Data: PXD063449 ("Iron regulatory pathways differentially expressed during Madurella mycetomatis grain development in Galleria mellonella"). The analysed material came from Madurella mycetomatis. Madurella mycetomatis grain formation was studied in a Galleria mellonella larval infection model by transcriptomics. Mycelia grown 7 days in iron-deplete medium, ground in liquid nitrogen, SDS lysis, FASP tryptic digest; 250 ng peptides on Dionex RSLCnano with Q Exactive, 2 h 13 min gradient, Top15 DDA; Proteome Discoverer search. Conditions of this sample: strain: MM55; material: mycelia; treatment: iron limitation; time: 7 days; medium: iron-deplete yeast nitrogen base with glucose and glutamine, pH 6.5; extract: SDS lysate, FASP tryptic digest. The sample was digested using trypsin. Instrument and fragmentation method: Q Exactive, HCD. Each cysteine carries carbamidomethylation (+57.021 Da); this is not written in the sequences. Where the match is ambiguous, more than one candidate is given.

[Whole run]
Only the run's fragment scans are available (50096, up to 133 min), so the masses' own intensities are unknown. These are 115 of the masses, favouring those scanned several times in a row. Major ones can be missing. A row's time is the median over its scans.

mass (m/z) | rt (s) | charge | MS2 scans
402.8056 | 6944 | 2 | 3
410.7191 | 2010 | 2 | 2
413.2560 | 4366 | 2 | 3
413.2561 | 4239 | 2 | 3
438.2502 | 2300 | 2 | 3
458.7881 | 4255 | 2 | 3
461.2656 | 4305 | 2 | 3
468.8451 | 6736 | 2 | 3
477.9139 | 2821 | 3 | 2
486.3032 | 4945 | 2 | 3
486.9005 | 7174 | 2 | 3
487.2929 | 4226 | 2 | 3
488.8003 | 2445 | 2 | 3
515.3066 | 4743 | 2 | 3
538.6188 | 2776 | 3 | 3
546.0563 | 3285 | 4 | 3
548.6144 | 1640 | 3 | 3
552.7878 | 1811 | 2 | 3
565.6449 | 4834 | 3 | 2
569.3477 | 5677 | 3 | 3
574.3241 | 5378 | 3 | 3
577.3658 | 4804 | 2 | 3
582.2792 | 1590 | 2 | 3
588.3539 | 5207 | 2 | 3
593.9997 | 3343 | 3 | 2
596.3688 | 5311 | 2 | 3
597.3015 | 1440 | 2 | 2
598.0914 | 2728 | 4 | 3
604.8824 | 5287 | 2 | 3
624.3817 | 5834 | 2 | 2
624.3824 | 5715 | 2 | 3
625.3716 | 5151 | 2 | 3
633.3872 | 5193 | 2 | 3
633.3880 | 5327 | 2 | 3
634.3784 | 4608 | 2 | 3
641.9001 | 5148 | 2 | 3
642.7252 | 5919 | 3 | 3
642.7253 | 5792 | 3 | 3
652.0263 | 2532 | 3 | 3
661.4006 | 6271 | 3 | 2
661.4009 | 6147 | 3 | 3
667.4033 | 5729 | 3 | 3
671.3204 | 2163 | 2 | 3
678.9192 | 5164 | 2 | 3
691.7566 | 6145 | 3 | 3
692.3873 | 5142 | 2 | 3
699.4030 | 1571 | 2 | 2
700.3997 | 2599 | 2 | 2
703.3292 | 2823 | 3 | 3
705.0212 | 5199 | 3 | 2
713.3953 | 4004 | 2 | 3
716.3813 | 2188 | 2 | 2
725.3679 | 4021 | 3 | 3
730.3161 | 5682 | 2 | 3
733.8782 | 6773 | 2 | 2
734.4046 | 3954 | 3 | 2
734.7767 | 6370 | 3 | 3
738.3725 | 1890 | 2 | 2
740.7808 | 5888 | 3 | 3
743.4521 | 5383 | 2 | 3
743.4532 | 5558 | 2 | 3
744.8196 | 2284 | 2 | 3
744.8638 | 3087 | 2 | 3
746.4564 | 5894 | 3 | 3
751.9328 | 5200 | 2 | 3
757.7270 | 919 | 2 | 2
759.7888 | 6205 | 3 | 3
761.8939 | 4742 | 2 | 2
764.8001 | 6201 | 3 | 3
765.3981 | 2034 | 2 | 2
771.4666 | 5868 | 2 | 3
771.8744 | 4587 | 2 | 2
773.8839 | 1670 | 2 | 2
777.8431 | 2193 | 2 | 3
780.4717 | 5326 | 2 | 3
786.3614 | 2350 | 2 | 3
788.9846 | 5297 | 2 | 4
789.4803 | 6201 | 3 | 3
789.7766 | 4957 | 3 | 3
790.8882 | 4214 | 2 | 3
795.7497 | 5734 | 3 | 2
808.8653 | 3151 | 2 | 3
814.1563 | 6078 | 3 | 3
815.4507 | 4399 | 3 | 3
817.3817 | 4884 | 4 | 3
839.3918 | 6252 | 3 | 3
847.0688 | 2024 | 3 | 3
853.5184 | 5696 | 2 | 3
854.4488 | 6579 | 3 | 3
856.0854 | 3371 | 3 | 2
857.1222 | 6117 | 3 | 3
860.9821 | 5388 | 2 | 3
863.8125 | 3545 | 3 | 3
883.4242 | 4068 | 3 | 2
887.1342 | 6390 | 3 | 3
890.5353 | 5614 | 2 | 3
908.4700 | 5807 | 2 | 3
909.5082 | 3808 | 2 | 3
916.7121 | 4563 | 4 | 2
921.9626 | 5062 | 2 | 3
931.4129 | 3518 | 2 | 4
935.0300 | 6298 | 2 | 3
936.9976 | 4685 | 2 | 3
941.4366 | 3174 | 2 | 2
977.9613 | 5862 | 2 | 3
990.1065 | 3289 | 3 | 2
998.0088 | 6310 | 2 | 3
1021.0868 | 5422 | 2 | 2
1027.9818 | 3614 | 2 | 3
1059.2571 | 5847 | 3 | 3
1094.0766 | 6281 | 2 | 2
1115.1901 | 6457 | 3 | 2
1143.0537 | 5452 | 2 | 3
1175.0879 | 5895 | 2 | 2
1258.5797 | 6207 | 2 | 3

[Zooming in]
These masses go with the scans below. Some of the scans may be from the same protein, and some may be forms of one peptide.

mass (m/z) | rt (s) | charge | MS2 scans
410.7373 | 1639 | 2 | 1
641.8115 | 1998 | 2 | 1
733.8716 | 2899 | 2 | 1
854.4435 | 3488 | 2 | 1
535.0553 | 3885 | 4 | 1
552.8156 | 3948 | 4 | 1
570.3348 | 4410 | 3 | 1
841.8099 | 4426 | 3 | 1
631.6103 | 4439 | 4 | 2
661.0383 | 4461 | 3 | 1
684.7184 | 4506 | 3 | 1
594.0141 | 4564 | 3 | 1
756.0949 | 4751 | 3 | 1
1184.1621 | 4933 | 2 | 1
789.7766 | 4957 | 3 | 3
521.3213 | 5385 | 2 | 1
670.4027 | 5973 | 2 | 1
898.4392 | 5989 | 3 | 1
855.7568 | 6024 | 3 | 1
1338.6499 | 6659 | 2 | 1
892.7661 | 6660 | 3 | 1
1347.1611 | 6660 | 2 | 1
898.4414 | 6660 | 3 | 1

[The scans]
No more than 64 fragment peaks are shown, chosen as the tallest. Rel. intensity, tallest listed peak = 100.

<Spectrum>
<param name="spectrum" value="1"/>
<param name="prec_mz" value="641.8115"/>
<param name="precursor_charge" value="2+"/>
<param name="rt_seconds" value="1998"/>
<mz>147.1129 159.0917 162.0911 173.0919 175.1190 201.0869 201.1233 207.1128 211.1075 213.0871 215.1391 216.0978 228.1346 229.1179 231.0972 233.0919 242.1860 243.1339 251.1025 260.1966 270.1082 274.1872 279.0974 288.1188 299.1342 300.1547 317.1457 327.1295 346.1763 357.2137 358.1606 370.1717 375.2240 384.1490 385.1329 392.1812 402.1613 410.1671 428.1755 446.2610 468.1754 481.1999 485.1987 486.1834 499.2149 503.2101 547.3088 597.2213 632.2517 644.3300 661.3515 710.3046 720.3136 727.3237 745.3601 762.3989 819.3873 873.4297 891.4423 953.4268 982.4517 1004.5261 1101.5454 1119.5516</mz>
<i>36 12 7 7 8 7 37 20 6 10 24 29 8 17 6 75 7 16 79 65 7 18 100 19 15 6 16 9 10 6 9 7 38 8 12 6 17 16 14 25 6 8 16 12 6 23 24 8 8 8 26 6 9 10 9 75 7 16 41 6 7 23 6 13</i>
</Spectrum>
Best candidate: YDLETNTADLK, probability 0.99
What each peak is: y1 (147.1129), int. TA (173.0919), int. DL-CO (201.1233), int. ET-H2O (213.0871), int. LE-CO (215.1391), int. TN (216.0978), int. DL (229.1179), int. ET (231.0972), y2-H2O (242.1860), int. LE (243.1339), a2 (251.1025), y2 (260.1966), int. TAD-H2O (270.1082), b2 (279.0974), int. TAD (288.1188), int. TNT-H2O (299.1342), int. ADL (300.1547), int. TNT (317.1457), y3-H2O (357.2137), int. DLE (358.1606), y3 (375.2240), b3 (392.1812), int. NTAD (402.1613), y4 (446.2610), b4-H2O (503.2101), y5 (547.3088), y6-NH3 (644.3300), y6 (661.3515), y7 (762.3989), y8-H2O (873.4297), y8 (891.4423), y9 (1004.5261), y10-H2O (1101.5454), y10 (1119.5516)

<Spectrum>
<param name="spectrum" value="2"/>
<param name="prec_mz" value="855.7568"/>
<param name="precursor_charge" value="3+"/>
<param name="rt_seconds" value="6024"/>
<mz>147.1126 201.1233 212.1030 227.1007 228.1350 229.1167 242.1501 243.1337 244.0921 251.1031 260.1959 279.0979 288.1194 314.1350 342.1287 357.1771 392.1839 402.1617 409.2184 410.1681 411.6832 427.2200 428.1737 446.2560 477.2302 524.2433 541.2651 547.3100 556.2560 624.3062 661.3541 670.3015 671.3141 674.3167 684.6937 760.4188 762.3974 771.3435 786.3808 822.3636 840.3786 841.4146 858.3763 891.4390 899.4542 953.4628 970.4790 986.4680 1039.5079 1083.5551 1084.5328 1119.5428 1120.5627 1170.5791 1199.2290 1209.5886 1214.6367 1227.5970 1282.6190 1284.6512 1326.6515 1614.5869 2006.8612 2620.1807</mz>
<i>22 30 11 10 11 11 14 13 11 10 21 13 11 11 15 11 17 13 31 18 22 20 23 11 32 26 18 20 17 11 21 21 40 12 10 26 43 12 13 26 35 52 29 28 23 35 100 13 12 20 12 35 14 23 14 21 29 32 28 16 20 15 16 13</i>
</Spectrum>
Relative to scan 1, this peptide measures about 1282.64 Da heavier. The peaks in common include that scan's y1, y2, y4, y5, y6, y7, y8 and y10.
Best candidate: NPSELETSIAGALYDLETNTADLK, probability 0.99
What each peak is: y1 (147.1126), b2 (212.1030), int. IAG (242.1501), y2 (260.1959), int. TAD (288.1194), int. PSE (314.1350), int. LYD (392.1839), int. NTAD (402.1617), b4-H2O (410.1681), int. PSEL (427.2200), b4 (428.1737), y4 (446.2560), b5-NH3 (524.2433), b5 (541.2651), y5 (547.3100), int. PSELE (556.2560), y6 (661.3541), b6 (670.3015), y7 (762.3974), b7 (771.3435), b8-H2O (840.3786), b8 (858.3763), y8 (891.4390), b9-H2O (953.4628), y10 (1119.5428), b12 (1170.5791), y11 (1282.6190)

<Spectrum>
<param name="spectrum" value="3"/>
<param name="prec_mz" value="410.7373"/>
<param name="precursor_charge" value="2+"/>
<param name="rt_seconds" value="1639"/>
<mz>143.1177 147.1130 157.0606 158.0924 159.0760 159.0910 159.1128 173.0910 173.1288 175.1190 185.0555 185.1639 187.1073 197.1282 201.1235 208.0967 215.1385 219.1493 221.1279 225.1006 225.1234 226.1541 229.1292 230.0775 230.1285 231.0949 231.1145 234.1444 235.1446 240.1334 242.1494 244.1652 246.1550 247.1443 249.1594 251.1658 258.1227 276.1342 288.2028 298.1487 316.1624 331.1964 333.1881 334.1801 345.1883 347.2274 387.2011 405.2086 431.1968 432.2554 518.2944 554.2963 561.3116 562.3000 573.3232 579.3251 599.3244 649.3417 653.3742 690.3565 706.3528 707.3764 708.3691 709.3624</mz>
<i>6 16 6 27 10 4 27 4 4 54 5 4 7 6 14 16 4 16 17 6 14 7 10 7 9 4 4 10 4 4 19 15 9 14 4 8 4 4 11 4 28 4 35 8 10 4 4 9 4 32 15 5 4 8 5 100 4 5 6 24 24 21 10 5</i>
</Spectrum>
Best candidate: LQFVSAR, probability 0.99
What each peak is: y1-NH3 (158.0924), int. SA (159.0760), int. VS-CO (159.1128), y1 (175.1190), int. VS (187.1073), int. FV-CO (219.1493), b2-NH3 (225.1234), y2-NH3 (229.1292), b2 (242.1494), y2 (246.1550), int. FV (247.1443), int. QF (276.1342), y3-NH3 (316.1624), y3 (333.1881), y6-H2O++ (345.1883), y4 (432.2554), y5-H2O (561.3116), y5-NH3 (562.3000), y5 (579.3251), y6-NH3 (690.3565), y6 (707.3764)

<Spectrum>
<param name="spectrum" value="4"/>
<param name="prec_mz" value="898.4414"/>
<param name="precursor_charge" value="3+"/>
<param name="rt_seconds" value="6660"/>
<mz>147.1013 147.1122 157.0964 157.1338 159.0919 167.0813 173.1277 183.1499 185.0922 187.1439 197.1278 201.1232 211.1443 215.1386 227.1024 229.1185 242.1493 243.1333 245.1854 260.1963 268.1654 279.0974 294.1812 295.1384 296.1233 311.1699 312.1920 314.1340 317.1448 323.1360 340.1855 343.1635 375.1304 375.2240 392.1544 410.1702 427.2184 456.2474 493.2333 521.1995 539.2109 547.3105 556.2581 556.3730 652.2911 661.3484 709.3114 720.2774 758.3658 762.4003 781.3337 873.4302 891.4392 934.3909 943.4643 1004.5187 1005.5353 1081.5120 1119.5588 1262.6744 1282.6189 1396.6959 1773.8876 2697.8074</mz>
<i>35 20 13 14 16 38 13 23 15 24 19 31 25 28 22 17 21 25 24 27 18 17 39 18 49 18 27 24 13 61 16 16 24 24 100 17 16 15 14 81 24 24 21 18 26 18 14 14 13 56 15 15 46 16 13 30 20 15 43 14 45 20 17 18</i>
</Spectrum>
Against scan 2, this peptide measures about 128.05 Da heavier. The peaks in common include scan 2's y1, y2, y5, y6, y7, y8, y10 and y11.
Best candidate: QNPSELETSIAGALYDLETNTADLK, probability 0.90
What each peak is: y1 (147.1122), int. IAG (242.1493), y2 (260.1963), int. PSE-H2O (296.1233), int. PSE (314.1340), int. TNT (317.1448), b3-NH3 (323.1360), y3 (375.2240), b4-NH3 (410.1702), int. PSEL (427.2184), b5-NH3 (539.2109), y5 (547.3105), int. PSELE (556.2581), b6-NH3 (652.2911), y6 (661.3484), y7 (762.4003), b7-NH3 (781.3337), y8-H2O (873.4302), y8 (891.4392), y9 (1004.5187), b10-H2O (1081.5120), y10 (1119.5588), y11 (1282.6189)

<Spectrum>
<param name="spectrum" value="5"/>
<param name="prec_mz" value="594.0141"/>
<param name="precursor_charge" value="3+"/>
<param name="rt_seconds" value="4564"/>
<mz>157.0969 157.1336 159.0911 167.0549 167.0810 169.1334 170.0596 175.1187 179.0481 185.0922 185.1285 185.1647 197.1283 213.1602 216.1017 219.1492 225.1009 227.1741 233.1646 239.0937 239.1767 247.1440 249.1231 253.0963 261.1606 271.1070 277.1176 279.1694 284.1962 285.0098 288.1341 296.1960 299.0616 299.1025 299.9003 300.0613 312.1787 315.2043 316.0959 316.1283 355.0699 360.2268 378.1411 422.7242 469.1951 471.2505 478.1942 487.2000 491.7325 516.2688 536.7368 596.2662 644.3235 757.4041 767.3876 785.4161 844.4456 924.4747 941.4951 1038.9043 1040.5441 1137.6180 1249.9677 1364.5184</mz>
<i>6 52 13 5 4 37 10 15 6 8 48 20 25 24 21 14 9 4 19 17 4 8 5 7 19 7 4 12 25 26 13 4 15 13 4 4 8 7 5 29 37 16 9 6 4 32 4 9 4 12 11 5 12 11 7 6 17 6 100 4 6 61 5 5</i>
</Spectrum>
Best candidate: AIVIFVPVPSLQGFHR, probability 0.99
What each peak is: int. PS-CO (157.0969), a2 (157.1336), int. PS-H2O (167.0810), int. VP-CO (169.1334), y1 (175.1187), int. PS (185.0922), b2 (185.1285), int. IV-CO (185.1647), int. VP (197.1283), int. IV (213.1602), int. FV-CO (219.1492), int. IF-CO (233.1646), int. FV (247.1440), int. IF (261.1606), b3 (284.1962), int. VPV (296.1960), y2 (312.1787), int. VIF (360.2268), y7++ (422.7242), y8++ (471.2505), y4 (516.2688), y5 (644.3235), y6 (757.4041), y7 (844.4456), y8-NH3 (924.4747), y8 (941.4951), y9 (1040.5441), y10 (1137.6180)

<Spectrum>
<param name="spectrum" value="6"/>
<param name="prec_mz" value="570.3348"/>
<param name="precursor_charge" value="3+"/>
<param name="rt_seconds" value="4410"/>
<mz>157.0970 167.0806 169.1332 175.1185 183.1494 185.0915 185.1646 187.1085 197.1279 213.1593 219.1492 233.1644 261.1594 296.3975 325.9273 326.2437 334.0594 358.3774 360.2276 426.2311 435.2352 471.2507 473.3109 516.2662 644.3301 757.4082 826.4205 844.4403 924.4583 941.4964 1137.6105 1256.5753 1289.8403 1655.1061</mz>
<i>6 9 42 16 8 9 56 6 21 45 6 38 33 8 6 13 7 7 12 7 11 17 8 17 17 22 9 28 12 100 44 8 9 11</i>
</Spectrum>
Compared with scan 5, this peptide measures about 71.04 Da lighter. Recurring here: that scan's y1, y4, y5, y6, y7, y8, y8++ and y10. Moved by the same mass: that scan's b3 to 213.1593 (b2 here).
Best candidate: IVIFVPVPSLQGFHR, probability 0.99
What each peak is: int. PS-CO (157.0970), int. PS-H2O (167.0806), int. VP-CO (169.1332), y1 (175.1185), int. PS (185.0915), a2 (185.1646), int. VP (197.1279), b2 (213.1593), int. IF-CO (233.1644), int. IF (261.1594), b3 (326.2437), int. VIF (360.2276), int. PSLQ (426.2311), y8++ (471.2507), b4 (473.3109), y4 (516.2662), y5 (644.3301), y6 (757.4082), y7 (844.4403), y8-NH3 (924.4583), y8 (941.4964), y10 (1137.6105)

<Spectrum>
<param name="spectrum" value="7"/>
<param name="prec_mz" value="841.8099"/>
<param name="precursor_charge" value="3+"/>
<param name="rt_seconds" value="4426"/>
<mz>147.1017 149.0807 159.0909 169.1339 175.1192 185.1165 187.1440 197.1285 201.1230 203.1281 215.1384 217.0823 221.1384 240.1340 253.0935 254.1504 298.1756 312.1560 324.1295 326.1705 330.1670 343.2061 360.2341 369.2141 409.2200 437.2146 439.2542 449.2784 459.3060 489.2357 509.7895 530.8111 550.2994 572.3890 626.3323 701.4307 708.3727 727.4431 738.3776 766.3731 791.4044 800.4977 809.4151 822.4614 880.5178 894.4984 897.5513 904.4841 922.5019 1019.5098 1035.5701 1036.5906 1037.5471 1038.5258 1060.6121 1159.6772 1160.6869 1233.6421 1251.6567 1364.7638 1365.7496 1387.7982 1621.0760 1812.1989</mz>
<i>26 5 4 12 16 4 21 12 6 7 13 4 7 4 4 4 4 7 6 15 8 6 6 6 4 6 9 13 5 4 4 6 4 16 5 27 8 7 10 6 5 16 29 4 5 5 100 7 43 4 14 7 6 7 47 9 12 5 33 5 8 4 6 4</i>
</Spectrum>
Best candidate: TLTAVHDAILTDLVYPVEIVGKR, probability 0.99
What each peak is: y1 (175.1192), a2 (187.1440), b2-H2O (197.1285), b2 (215.1384), int. TD (217.0823), int. HD (253.0935), b3-H2O (298.1756), int. LTD-H2O (312.1560), int. HDA (324.1295), int. PVE (326.1705), int. LTD (330.1670), y3-NH3 (343.2061), y3 (360.2341), b4-H2O (369.2141), int. TAVH (409.2200), int. HDAI (437.2146), int. PVEI (439.2542), y8++ (449.2784), y4 (459.3060), int. YPVE (489.2357), y9++ (530.8111), y5 (572.3890), b12++ (626.3323), y6 (701.4307), b7 (738.3776), b8-H2O (791.4044), y7 (800.4977), b8 (809.4151), y8-NH3 (880.5178), a9 (894.4984), y8 (897.5513), b9-H2O (904.4841), b9 (922.5019), b10 (1035.5701), y9 (1060.6121), y10 (1159.6772), y10 M+1 (1160.6869), b12-H2O (1233.6421), b12 (1251.6567), y12 (1387.7982)

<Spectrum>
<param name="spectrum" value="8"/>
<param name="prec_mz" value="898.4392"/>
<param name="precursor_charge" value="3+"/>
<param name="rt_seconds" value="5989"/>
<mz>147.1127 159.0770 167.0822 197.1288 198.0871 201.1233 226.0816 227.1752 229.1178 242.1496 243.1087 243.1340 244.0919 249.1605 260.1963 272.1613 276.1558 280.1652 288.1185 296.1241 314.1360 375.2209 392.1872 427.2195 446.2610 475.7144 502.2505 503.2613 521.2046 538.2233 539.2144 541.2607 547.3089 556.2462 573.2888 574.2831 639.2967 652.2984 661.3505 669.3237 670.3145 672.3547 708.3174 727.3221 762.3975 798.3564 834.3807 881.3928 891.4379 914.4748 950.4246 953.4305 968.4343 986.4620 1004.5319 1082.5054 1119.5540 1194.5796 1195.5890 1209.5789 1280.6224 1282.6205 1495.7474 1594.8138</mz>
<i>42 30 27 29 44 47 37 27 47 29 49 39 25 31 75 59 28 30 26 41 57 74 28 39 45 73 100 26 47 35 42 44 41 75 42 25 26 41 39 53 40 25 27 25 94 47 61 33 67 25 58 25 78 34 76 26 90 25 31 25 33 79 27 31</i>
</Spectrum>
Same precursor as scan 4, but 11 min earlier. The peaks in common include scan 4's y3, y5, y6, y7, y8, y9, y10 and y11.
Best candidate: QNPSELETSIAGALYDLETNTADLK, probability 0.99
What each peak is: y1 (147.1127), int. SI (201.1233), b2-NH3 (226.0816), int. DL (229.1178), int. IAG (242.1496), b2 (243.1087), int. EL (243.1340), y2 (260.1963), int. SIA (272.1613), int. TAD (288.1185), int. PSE-H2O (296.1241), int. PSE (314.1360), y3 (375.2209), int. PSEL (427.2195), y4 (446.2610), b5-H2O (538.2233), b5-NH3 (539.2144), y5 (547.3089), b5 (556.2462), b6-NH3 (652.2984), y6 (661.3505), b6 (669.3237), y7 (762.3975), b7 (798.3564), b8-H2O (881.3928), y8 (891.4379), b9-H2O (968.4343), b9 (986.4620), y9 (1004.5319), b10-NH3 (1082.5054), y10 (1119.5540), b12-H2O (1209.5789), b13-H2O (1280.6224), y11 (1282.6205), y15 (1594.8138)

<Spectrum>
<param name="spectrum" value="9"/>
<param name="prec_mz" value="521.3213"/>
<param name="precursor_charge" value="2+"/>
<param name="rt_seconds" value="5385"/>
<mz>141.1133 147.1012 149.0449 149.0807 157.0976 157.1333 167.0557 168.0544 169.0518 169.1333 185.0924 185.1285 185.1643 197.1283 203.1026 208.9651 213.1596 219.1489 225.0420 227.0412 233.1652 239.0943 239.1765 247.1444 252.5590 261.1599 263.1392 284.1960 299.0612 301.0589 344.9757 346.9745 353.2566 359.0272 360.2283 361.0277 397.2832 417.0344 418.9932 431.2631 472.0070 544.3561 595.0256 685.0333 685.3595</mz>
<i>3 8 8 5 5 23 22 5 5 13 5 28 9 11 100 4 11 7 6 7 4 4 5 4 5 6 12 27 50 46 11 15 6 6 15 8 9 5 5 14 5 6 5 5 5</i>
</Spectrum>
Compared with scan 5, this peptide measures about 738.39 Da lighter. The peaks in common include that scan's b2 and b3. Moved by the same mass: that scan's y8 to 203.1026 (y2 here).
Best candidate: AIVIFVPVPS, probability 0.99
What each peak is: a2 (157.1333), y2-H2O (185.0924), b2 (185.1285), y2 (203.1026), b3 (284.1960), int. VIF (360.2283), b4 (397.2832), b5 (544.3561)

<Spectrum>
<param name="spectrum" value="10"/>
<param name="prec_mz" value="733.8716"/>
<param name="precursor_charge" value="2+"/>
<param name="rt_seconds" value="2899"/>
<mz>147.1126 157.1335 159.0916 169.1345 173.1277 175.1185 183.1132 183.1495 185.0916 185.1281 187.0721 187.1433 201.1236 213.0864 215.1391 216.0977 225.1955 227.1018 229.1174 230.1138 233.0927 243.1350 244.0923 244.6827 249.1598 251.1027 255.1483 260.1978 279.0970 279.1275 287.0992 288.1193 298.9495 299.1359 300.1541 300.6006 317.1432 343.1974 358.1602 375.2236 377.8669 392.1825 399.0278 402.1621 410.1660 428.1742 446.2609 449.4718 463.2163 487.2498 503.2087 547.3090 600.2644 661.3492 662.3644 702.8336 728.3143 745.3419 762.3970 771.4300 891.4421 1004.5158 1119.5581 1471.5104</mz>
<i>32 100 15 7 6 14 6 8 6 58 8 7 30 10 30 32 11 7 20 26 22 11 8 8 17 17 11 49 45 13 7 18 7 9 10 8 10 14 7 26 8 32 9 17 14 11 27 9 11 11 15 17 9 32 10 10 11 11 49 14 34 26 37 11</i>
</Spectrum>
Against scan 1, the neutral mass is about 184.12 Da heavier. Recurring here: scan 1's y3, y4, y5, y6, y7, y8, y9 and y10. Moved by the same mass: scan 1's b2 to 463.2163 (b4 here).
Best candidate: ALYDLETNTADLK, probability 0.99
What each peak is: y1 (147.1126), a2 (157.1335), b2 (185.1281), int. AD (187.0721), int. DL-CO (201.1236), int. LE-CO (215.1391), int. TN (216.0977), int. DL (229.1174), int. LE (243.1350), int. YD-CO (251.1027), y2 (260.1978), int. YD (279.0970), int. TAD (288.1193), int. TNT-H2O (299.1359), int. ADL (300.1541), int. TNT (317.1432), int. DLE (358.1602), y3 (375.2236), int. LYD (392.1825), int. NTAD (402.1621), y4 (446.2609), b4 (463.2163), y5 (547.3090), y6 (661.3492), y7 (762.3970), y8 (891.4421), y9 (1004.5158), y10 (1119.5581)

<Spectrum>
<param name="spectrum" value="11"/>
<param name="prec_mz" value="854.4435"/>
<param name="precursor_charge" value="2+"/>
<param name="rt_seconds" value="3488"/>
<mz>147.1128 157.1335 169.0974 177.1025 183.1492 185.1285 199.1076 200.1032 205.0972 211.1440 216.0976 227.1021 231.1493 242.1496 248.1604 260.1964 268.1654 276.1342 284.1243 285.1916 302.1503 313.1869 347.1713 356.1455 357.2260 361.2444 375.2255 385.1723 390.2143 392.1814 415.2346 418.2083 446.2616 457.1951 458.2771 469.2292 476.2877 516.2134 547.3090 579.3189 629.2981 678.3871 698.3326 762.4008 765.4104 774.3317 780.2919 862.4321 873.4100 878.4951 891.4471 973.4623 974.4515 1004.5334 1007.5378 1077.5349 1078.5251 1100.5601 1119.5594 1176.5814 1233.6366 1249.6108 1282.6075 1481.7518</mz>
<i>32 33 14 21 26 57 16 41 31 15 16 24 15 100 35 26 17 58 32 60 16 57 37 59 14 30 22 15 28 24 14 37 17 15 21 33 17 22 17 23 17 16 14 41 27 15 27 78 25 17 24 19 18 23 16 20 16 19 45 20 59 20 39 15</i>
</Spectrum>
Relative to scan 10, this peptide measures about 241.14 Da heavier. Shared peaks include scan 10's y2, y3, y4, y5, y7, y8, y9 and y10.
Best candidate: IAGALYDLETNTADLK, probability 0.99
What each peak is: y1 (147.1128), a2 (157.1335), b2 (185.1285), int. AGA (200.1032), b3 (242.1496), y2 (260.1964), a4 (285.1916), b4 (313.1869), y3 (375.2255), int. LYD (392.1814), y4 (446.2616), y5 (547.3090), y7 (762.4008), y8 (891.4471), y9 (1004.5334), y10 (1119.5594), y11 (1282.6075)

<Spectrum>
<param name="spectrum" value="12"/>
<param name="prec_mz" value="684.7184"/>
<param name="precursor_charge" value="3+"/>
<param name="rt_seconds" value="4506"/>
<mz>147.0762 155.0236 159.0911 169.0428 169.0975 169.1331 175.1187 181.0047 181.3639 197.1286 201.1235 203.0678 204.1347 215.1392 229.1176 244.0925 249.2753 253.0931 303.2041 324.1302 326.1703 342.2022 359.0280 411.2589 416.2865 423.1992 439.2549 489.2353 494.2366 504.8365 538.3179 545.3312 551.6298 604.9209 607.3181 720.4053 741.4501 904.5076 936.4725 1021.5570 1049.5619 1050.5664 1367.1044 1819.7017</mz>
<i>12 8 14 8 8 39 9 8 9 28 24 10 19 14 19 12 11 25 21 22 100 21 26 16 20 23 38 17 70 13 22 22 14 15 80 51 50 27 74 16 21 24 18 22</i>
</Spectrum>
Best candidate: AVHDAILTDLVYPVEIVGK, probability 0.99
What each peak is: int. PV-CO (169.1331), int. PV (197.1286), int. DL-CO (201.1235), y2 (204.1347), int. LT (215.1392), int. DL (229.1176), int. HD (253.0931), y3 (303.2041), int. HDA (324.1302), int. PVE (326.1703), int. VEI (342.2022), y4 (416.2865), b4 (423.1992), int. PVEI (439.2549), int. YPVE (489.2353), b5 (494.2366), y5 (545.3312), b6 (607.3181), b7 (720.4053), y7 (741.4501), y8 (904.5076), b9 (936.4725), b10 (1049.5619), b10 M+1 (1050.5664)

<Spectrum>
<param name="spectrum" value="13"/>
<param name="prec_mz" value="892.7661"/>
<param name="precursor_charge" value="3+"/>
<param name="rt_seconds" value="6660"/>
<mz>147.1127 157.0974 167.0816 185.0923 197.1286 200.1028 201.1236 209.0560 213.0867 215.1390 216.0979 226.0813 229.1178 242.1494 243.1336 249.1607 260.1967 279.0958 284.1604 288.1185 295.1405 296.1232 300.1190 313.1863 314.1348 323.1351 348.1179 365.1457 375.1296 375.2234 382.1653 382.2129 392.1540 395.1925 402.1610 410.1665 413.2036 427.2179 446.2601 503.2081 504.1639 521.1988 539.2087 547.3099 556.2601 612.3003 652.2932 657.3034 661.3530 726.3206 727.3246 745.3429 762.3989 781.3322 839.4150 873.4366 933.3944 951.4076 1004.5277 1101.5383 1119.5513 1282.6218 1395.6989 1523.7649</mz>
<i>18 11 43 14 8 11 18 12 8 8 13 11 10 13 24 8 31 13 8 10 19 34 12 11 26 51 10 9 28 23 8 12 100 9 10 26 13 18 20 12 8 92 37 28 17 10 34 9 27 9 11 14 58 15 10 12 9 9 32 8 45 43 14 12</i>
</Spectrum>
Relative to scan 8, this peptide measures about 17.02 Da lighter. Recurring here: scan 8's y3, y4, y5, y6, y7, y9, y10 and y11. Moved by the same mass: that scan's b6 to 652.2932, b7 to 781.3322.
Best candidate: [-17.0265]-QNPSELETSIAGALYDLETNTADLK, probability 0.99
What each peak is: y1 (147.1127), int. PS-CO (157.0974), int. PS-H2O (167.0816), int. PS (185.0923), int. AGA (200.1028), int. SI (201.1236), b2-NH3 (209.0560), int. EL-CO (215.1390), int. TN (216.0979), b2 (226.0813), int. DL (229.1178), int. IAG (242.1494), int. EL (243.1336), y2 (260.1967), int. YD (279.0958), int. TAD (288.1185), a3 (295.1405), int. PSE-H2O (296.1232), int. IAGA (313.1863), int. PSE (314.1348), b3 (323.1351), y3 (375.2234), b4-H2O (392.1540), int. NTAD (402.1610), b4 (410.1665), int. PSEL (427.2179), y4 (446.2601), b5-H2O (521.1988), b5 (539.2087), y5 (547.3099), int. PSELE (556.2601), b6 (652.2932), y6 (661.3530), y7 (762.3989), b7 (781.3322), y8-H2O (873.4366), b9-H2O (951.4076), y9 (1004.5277), y10-H2O (1101.5383), y10 (1119.5513), y11 (1282.6218), y12 (1395.6989), y14 (1523.7649)

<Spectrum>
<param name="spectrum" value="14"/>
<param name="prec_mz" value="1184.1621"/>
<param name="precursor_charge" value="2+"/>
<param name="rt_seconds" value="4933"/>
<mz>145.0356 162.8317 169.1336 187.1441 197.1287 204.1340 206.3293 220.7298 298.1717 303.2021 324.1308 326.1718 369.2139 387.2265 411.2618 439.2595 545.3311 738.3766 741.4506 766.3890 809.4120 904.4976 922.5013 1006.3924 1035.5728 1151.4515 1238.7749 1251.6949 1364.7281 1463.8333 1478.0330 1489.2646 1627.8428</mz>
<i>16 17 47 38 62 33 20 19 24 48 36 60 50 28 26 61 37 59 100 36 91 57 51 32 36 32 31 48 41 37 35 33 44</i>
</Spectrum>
Against scan 7, the neutral mass is about 156.10 Da lighter. The peaks in common include that scan's b7, b8, b9 and b10. Shifted by that mass: that scan's y3 to 204.1340 (y2 here), y4 to 303.2021 (y3 here), y6 to 545.3311 (y5 here), y8 to 741.4506 (y7 here), y9 to 904.4976 (y8 here).
Best candidate: TLTAVHDAILTDLVYPVEIVGK, probability 0.99
What each peak is: a2 (187.1441), b2-H2O (197.1287), y2 (204.1340), b3-H2O (298.1717), y3 (303.2021), int. HDA (324.1308), int. PVE (326.1718), b4-H2O (369.2139), b4 (387.2265), y5 (545.3311), b7 (738.3766), y7 (741.4506), b8 (809.4120), y8 (904.4976), b9 (922.5013), b10 (1035.5728), b13 (1364.7281), b14 (1463.8333)

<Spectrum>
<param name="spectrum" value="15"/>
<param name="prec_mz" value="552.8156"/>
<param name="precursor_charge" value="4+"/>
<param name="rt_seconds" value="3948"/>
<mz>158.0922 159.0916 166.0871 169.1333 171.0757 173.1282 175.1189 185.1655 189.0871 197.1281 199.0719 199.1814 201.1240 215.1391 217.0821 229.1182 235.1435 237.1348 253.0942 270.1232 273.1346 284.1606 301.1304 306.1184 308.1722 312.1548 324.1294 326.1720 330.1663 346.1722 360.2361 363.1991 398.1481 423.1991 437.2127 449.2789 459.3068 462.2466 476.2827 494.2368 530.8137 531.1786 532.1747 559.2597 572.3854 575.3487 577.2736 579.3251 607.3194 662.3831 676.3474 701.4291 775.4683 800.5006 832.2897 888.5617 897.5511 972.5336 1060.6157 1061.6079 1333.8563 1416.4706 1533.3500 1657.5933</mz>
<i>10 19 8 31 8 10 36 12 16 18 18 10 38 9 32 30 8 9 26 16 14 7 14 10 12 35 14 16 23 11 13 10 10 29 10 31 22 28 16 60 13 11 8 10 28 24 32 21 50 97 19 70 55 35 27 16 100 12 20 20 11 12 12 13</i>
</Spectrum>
Compared with scan 12, the neutral mass is about 156.10 Da heavier. Shared peaks include scan 12's b4, b5 and b6. Shifted by that mass: that scan's y2 to 360.2361 (y3 here), y3 to 459.3068 (y4 here), y4 to 572.3854 (y5 here), y5 to 701.4291 (y6 here), y7 to 897.5511 (y8 here).
Best candidate: AVHDAILTDLVYPVEIVGKR, probability 0.99
What each peak is: y1-NH3 (158.0922), y1 (175.1189), b3 (308.1722), int. LTD-H2O (312.1548), int. HDA (324.1294), int. PVE (326.1720), int. LTD (330.1663), y3 (360.2361), b4 (423.1991), int. HDAI (437.2127), y8++ (449.2789), y4 (459.3068), b5 (494.2368), y9++ (530.8137), y5 (572.3854), a6 (579.3251), b6 (607.3194), y6 (701.4291), y7 (800.5006), y8 (897.5511), y9 (1060.6157)

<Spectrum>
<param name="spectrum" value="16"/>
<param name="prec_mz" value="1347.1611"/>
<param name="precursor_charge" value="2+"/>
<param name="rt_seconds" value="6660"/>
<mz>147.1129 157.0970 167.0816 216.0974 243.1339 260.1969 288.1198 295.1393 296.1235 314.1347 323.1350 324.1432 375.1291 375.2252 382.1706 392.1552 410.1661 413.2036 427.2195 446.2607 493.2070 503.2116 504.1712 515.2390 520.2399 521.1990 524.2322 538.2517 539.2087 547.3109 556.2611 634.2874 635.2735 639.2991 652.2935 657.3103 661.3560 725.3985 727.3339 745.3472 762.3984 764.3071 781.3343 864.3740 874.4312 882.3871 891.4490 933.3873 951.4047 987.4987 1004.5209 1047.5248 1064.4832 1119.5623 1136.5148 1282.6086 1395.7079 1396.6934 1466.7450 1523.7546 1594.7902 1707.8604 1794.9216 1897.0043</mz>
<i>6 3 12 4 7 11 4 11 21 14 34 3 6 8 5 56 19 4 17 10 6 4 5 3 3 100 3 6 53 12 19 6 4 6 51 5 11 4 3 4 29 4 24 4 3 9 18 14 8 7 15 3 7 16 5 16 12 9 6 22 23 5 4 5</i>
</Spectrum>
Same neutral mass as scan 4, in a different charge state and at about the same time. The peaks in common include that scan's y3, y5, y6, y7, y8, y9, y10 and y11.
Best candidate: QNPSELETSIAGALYDLETNTADLK, probability 0.99
What each peak is: y1 (147.1129), int. TN (216.0974), int. EL (243.1339), y2 (260.1969), int. TAD (288.1198), int. PSE-H2O (296.1235), int. PSE (314.1347), b3-NH3 (323.1350), y3 (375.2252), b4-NH3 (410.1661), int. PSEL (427.2195), y4 (446.2607), b5-NH3 (539.2087), y5 (547.3109), int. PSELE (556.2611), b6-NH3 (652.2935), int. PSELET (657.3103), y6 (661.3560), y7 (762.3984), b7-NH3 (781.3343), y8-NH3 (874.4312), b8-NH3 (882.3871), y8 (891.4490), y9-NH3 (987.4987), y9 (1004.5209), y10 (1119.5623), y11 (1282.6086), y12 (1395.7079), y13 (1466.7450), y14 (1523.7546), y15 (1594.7902), y16 (1707.8604), y17 (1794.9216)

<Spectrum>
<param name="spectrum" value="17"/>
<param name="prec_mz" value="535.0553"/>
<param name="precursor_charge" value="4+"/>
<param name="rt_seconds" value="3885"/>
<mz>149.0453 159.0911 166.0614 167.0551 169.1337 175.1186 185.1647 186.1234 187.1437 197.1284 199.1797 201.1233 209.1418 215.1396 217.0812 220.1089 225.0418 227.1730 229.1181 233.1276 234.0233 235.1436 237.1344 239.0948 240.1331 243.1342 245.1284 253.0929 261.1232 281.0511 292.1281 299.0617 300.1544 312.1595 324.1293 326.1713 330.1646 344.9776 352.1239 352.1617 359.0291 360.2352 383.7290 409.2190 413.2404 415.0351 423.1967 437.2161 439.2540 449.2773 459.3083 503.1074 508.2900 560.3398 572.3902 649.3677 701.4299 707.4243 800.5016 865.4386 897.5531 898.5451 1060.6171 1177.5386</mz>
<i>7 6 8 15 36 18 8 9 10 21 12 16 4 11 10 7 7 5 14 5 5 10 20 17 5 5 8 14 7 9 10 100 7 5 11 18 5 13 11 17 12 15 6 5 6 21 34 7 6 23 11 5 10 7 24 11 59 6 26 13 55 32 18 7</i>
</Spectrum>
Compared with scan 15, this peptide measures about 71.04 Da lighter. Shared peaks include that scan's y3, y4, y5, y6, y7, y8, y8++ and y9. Moved by the same mass: scan 15's b3 to 237.1344 (b2 here), b4 to 352.1617 (b3 here), b5 to 423.1967 (b4 here).
Best candidate: VHDAILTDLVYPVEIVGKR, probability 0.99
What each peak is: y1 (175.1186), a2 (209.1418), b2 (237.1344), int. DAI (300.1544), int. HDA (324.1293), int. PVE (326.1713), int. LTD (330.1646), b3 (352.1617), y3 (360.2352), int. DAIL (413.2404), b4 (423.1967), int. HDAI (437.2161), int. PVEI (439.2540), y8++ (449.2773), y4 (459.3083), y5 (572.3902), b6 (649.3677), y6 (701.4299), y7 (800.5016), b8 (865.4386), y8 (897.5531), y9 (1060.6171)

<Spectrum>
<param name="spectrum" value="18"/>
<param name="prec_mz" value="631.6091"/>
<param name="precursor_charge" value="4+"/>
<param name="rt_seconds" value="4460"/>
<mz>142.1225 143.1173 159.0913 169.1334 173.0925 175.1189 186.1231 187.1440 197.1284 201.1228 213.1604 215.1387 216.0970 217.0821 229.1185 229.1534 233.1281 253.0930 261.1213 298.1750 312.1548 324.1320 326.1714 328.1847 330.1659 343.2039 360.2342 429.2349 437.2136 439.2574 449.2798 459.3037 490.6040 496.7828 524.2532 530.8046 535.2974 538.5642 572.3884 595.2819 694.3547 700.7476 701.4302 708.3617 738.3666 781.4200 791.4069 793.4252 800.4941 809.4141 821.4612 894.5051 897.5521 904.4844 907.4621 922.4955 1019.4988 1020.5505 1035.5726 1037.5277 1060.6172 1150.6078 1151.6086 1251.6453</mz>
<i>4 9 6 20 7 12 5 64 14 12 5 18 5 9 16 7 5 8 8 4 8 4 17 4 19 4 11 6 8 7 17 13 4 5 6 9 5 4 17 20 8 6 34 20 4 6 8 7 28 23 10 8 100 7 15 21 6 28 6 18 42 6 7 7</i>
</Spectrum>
The same neutral mass as scan 7, at another charge. Shared peaks include that scan's y4, y5, y6, y7, y8, y8++, y9 and y9++.
Best candidate: TLTAVHDAILTDLVYPVEIVGKR, probability 0.99
What each peak is: int. TA (173.0925), y1 (175.1189), int. GK (186.1231), a2 (187.1440), b2-H2O (197.1284), int. DL-CO (201.1228), int. LV (213.1604), b2 (215.1387), int. TD (217.0821), int. DL (229.1185), int. YP-CO (233.1281), int. HD (253.0930), int. YP (261.1213), b3-H2O (298.1750), int. LTD-H2O (312.1548), int. HDA (324.1320), int. PVE (326.1714), int. DLV (328.1847), int. LTD (330.1659), y3-NH3 (343.2039), y3 (360.2342), int. TDLV (429.2349), int. HDAI (437.2136), int. PVEI (439.2574), y8++ (449.2798), y4 (459.3037), y9++ (530.8046), y5 (572.3884), y6 (701.4302), b7 (738.3666), a8 (781.4200), b8-H2O (791.4069), y7 (800.4941), b8 (809.4141), a9 (894.5051), y8 (897.5521), b9-H2O (904.4844), b9 (922.4955), b10 (1035.5726), y9 (1060.6172), b12 (1251.6453)

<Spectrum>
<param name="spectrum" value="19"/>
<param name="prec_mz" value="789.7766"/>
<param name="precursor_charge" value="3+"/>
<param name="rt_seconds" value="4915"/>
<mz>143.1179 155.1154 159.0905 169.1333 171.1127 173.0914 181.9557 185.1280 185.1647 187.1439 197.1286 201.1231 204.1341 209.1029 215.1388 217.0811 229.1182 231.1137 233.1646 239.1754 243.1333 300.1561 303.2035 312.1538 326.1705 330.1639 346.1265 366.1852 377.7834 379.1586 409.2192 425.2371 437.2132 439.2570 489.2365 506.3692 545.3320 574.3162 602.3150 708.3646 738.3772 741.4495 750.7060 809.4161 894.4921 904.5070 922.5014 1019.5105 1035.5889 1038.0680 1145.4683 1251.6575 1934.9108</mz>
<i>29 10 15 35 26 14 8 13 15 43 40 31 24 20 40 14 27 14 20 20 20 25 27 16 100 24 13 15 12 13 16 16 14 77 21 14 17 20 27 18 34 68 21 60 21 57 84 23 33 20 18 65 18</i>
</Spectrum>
The same neutral mass as scan 14, in a different charge state and at about the same time. Shared peaks include scan 14's b8, b9, b10, y2, y3, y5, y7 and y8.
Best candidate: TLTAVHDAILTDLVYPVEIVGK, probability 0.99
What each peak is: a2 (187.1439), b2-H2O (197.1286), y2 (204.1341), b2 (215.1388), int. DAI (300.1561), y3 (303.2035), int. LTD-H2O (312.1538), int. PVE (326.1705), int. LTD (330.1639), int. TAVH (409.2192), int. HDAI (437.2132), int. PVEI (439.2570), int. YPVE (489.2365), y5 (545.3320), b7 (738.3772), y7 (741.4495), b8 (809.4161), y8 (904.5070), b9 (922.5014), b10 (1035.5889), b12 (1251.6575)

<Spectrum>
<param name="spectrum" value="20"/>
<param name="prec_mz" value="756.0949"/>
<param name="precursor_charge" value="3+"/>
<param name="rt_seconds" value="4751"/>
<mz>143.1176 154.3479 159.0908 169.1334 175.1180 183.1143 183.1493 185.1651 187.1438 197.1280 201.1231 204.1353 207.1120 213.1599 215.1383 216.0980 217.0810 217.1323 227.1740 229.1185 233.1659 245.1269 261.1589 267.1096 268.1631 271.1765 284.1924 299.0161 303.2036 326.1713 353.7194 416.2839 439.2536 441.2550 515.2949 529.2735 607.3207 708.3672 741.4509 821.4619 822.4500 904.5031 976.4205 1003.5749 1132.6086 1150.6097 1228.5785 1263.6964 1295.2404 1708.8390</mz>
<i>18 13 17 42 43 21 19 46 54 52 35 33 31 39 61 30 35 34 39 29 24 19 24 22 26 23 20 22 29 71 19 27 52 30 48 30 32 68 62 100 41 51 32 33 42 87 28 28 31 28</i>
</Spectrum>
Compared with scan 19, this peptide measures about 101.05 Da lighter. Shared peaks include that scan's y2, y3, y7 and y8. Shifted by that mass: that scan's b8 to 708.3672 (b7 here), b9 to 821.4619 (b8 here), b12 to 1150.6097 (b11 here).
Best candidate: LTAVHDAILTDLVYPVEIVGK, probability 0.99
What each peak is: int. LV-CO (185.1651), a2 (187.1438), b2-H2O (197.1280), int. DL-CO (201.1231), y2 (204.1353), int. LV (213.1599), b2 (215.1383), int. TD (217.0810), int. IL (227.1740), int. DL (229.1185), b3-H2O (268.1631), y3 (303.2036), int. PVE (326.1713), y4 (416.2839), int. PVEI (439.2536), b7 (708.3672), y7 (741.4509), b8 (821.4619), y8 (904.5031), y9 (1003.5749), b11-H2O (1132.6086), b11 (1150.6097), b12 (1263.6964)

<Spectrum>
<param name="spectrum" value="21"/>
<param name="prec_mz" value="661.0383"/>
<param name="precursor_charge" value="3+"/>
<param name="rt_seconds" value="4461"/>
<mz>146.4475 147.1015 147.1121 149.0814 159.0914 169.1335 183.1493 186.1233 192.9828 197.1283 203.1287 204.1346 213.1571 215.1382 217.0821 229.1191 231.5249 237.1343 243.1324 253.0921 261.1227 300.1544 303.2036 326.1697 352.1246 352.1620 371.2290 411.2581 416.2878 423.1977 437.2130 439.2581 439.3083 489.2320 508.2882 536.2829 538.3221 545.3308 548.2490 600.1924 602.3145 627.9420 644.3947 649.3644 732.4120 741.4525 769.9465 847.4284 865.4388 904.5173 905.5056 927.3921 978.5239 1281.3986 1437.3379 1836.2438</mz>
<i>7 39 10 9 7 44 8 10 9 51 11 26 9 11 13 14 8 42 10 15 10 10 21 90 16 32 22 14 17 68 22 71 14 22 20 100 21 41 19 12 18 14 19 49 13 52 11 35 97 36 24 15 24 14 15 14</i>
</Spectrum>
Relative to scan 12, this peptide measures about 71.04 Da lighter. The peaks in common include scan 12's y2, y3, y4, y5, y7 and y8. Moved by the same mass: that scan's b4 to 352.1620 (b3 here), b5 to 423.1977 (b4 here), b6 to 536.2829 (b5 here), b7 to 649.3644 (b6 here), b9 to 865.4388 (b8 here).
Best candidate: VHDAILTDLVYPVEIVGK, probability 0.99
What each peak is: y1 (147.1121), int. PV-CO (169.1335), y2-H2O (186.1233), int. PV (197.1283), y2 (204.1346), int. LT (215.1382), int. TD (217.0821), int. DL (229.1191), b2 (237.1343), int. EI (243.1324), int. HD (253.0921), int. YP (261.1227), int. DAI (300.1544), y3 (303.2036), int. PVE (326.1697), b3 (352.1620), y7++ (371.2290), y4 (416.2878), b4 (423.1977), int. HDAI (437.2130), int. PVEI (439.2581), int. YPVE (489.2320), a5 (508.2882), b5 (536.2829), int. PVEIV (538.3221), y5 (545.3308), y6 (644.3947), b6 (649.3644), b7-H2O (732.4120), y7 (741.4525), b8-H2O (847.4284), b8 (865.4388), y8 (904.5173), b9 (978.5239)

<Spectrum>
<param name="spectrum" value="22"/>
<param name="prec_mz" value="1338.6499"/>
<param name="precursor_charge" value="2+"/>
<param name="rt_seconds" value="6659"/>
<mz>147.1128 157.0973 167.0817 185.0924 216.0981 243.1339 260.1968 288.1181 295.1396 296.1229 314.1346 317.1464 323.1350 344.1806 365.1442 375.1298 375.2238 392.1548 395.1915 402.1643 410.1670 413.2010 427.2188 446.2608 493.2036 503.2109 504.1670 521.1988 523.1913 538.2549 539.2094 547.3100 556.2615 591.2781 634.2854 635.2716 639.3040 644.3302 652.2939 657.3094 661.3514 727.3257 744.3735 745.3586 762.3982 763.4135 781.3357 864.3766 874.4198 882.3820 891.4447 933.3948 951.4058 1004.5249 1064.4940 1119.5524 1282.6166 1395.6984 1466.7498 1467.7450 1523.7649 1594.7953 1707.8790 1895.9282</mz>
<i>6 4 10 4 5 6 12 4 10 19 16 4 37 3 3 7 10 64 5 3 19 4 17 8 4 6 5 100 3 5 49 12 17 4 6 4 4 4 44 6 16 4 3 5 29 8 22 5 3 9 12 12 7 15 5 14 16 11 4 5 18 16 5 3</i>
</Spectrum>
The same neutral mass as scan 13, at another charge and at about the same time. Recurring here: scan 13's y5, y6, y7, y9, y10, y11, y12 and y14.
Best candidate: [-17.0265]-QNPSELETSIAGALYDLETNTADLK, probability 0.99
What each peak is: y1 (147.1128), int. PS-CO (157.0973), int. PS-H2O (167.0817), int. PS (185.0924), int. TN (216.0981), int. EL (243.1339), y2 (260.1968), int. TAD (288.1181), a3 (295.1396), int. PSE-H2O (296.1229), int. PSE (314.1346), int. TNT (317.1464), b3 (323.1350), int. LET (344.1806), y3 (375.2238), b4-H2O (392.1548), int. NTAD (402.1643), b4 (410.1670), int. PSEL (427.2188), y4 (446.2608), b5-H2O (521.1988), b5 (539.2094), y5 (547.3100), int. PSELE (556.2615), b6-H2O (634.2854), b6-NH3 (635.2716), y6-NH3 (644.3302), b6 (652.2939), int. PSELET (657.3094), y6 (661.3514), y7 (762.3982), b7 (781.3357), b8-H2O (864.3766), y8-NH3 (874.4198), b8 (882.3820), y8 (891.4447), b9-H2O (951.4058), y9 (1004.5249), b10-H2O (1064.4940), y10 (1119.5524), y11 (1282.6166), y12 (1395.6984), y13 (1466.7498), y13 M+1 (1467.7450), y14 (1523.7649), y15 (1594.7953), y16 (1707.8790)

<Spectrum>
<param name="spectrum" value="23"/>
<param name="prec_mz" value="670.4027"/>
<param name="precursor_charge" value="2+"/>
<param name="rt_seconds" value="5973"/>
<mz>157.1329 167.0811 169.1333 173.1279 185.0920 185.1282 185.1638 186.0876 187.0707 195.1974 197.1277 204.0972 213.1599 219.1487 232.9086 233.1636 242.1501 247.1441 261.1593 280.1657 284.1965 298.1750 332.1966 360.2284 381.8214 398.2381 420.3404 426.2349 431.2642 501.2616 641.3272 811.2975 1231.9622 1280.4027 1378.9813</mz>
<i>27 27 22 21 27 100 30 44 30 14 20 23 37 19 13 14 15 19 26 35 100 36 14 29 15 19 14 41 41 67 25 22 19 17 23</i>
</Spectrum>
Against scan 9, this peptide measures about 298.16 Da heavier. Recurring here: scan 9's b2 and b3. Moved by the same mass: scan 9's y2 to 501.2616 (y5 here).
Best candidate: AIVIFVPVPSLQG, probability 0.75
What each peak is: a2 (157.1329), b2 (185.1282), y2-H2O (186.0876), y2-NH3 (187.0707), y2 (204.0972), int. PSL-H2O (280.1657), b3 (284.1965), int. PSL (298.1750), int. VIF (360.2284), int. PSLQ (426.2349), y5 (501.2616)

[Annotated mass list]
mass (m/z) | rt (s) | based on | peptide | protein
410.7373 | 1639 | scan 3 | LQFVSAR | 40S ribosomal protein S7 (A0A175WDV5)
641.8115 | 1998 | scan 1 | YDLETNTADLK | 40S ribosomal protein S7 (A0A175WDV5)
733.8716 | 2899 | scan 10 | ALYDLETNTADLK | 40S ribosomal protein S7 (A0A175WDV5)
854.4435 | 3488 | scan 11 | IAGALYDLETNTADLK | 40S ribosomal protein S7 (A0A175WDV5)
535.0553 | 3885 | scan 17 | VHDAILTDLVYPVEIVGKR | 40S ribosomal protein S7 (A0A175WDV5)
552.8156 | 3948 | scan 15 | AVHDAILTDLVYPVEIVGKR | 40S ribosomal protein S7 (A0A175WDV5)
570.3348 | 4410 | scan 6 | IVIFVPVPSLQGFHR | 40S ribosomal protein S7 (A0A175WDV5)
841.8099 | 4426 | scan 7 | TLTAVHDAILTDLVYPVEIVGKR | 40S ribosomal protein S7 (A0A175WDV5)
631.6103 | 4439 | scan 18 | TLTAVHDAILTDLVYPVEIVGKR | 40S ribosomal protein S7 (A0A175WDV5)
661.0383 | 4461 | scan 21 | VHDAILTDLVYPVEIVGK | 40S ribosomal protein S7 (A0A175WDV5)
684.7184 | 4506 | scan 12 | AVHDAILTDLVYPVEIVGK | 40S ribosomal protein S7 (A0A175WDV5)
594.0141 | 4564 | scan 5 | AIVIFVPVPSLQGFHR | 40S ribosomal protein S7 (A0A175WDV5)
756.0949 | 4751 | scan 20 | LTAVHDAILTDLVYPVEIVGK | 40S ribosomal protein S7 (A0A175WDV5)
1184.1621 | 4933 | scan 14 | TLTAVHDAILTDLVYPVEIVGK | 40S ribosomal protein S7 (A0A175WDV5)
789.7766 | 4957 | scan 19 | TLTAVHDAILTDLVYPVEIVGK | 40S ribosomal protein S7 (A0A175WDV5)
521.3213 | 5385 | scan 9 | AIVIFVPVPS | 40S ribosomal protein S7 (A0A175WDV5)
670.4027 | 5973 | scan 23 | AIVIFVPVPSLQG (uncertain) | 40S ribosomal protein S7 (A0A175WDV5), if the peptide is right
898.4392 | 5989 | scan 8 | QNPSELETSIAGALYDLETNTADLK | 40S ribosomal protein S7 (A0A175WDV5)
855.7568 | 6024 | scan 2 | NPSELETSIAGALYDLETNTADLK | 40S ribosomal protein S7 (A0A175WDV5)
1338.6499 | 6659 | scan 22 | [-17.0265]-QNPSELETSIAGALYDLETNTADLK | 40S ribosomal protein S7 (A0A175WDV5)
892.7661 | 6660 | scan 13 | [-17.0265]-QNPSELETSIAGALYDLETNTADLK | 40S ribosomal protein S7 (A0A175WDV5)
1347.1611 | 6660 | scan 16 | QNPSELETSIAGALYDLETNTADLK | 40S ribosomal protein S7 (A0A175WDV5)
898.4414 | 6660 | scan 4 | QNPSELETSIAGALYDLETNTADLK | 40S ribosomal protein S7 (A0A175WDV5)

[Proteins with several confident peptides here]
- Scans 1, 2, 3, 4, 5, 6, 7, 8, 9, 10, 11, 12, 13, 14, 15, 16, 17, 18, 19, 20, 21 and 22: 16 peptides of 40S ribosomal protein S7 (MMYC01_201837, A0A175WDV5). These scans cover residues 17-41, 47-53, 63-78 and 127-149 of its 203 residues. Scan 23 may belong here too.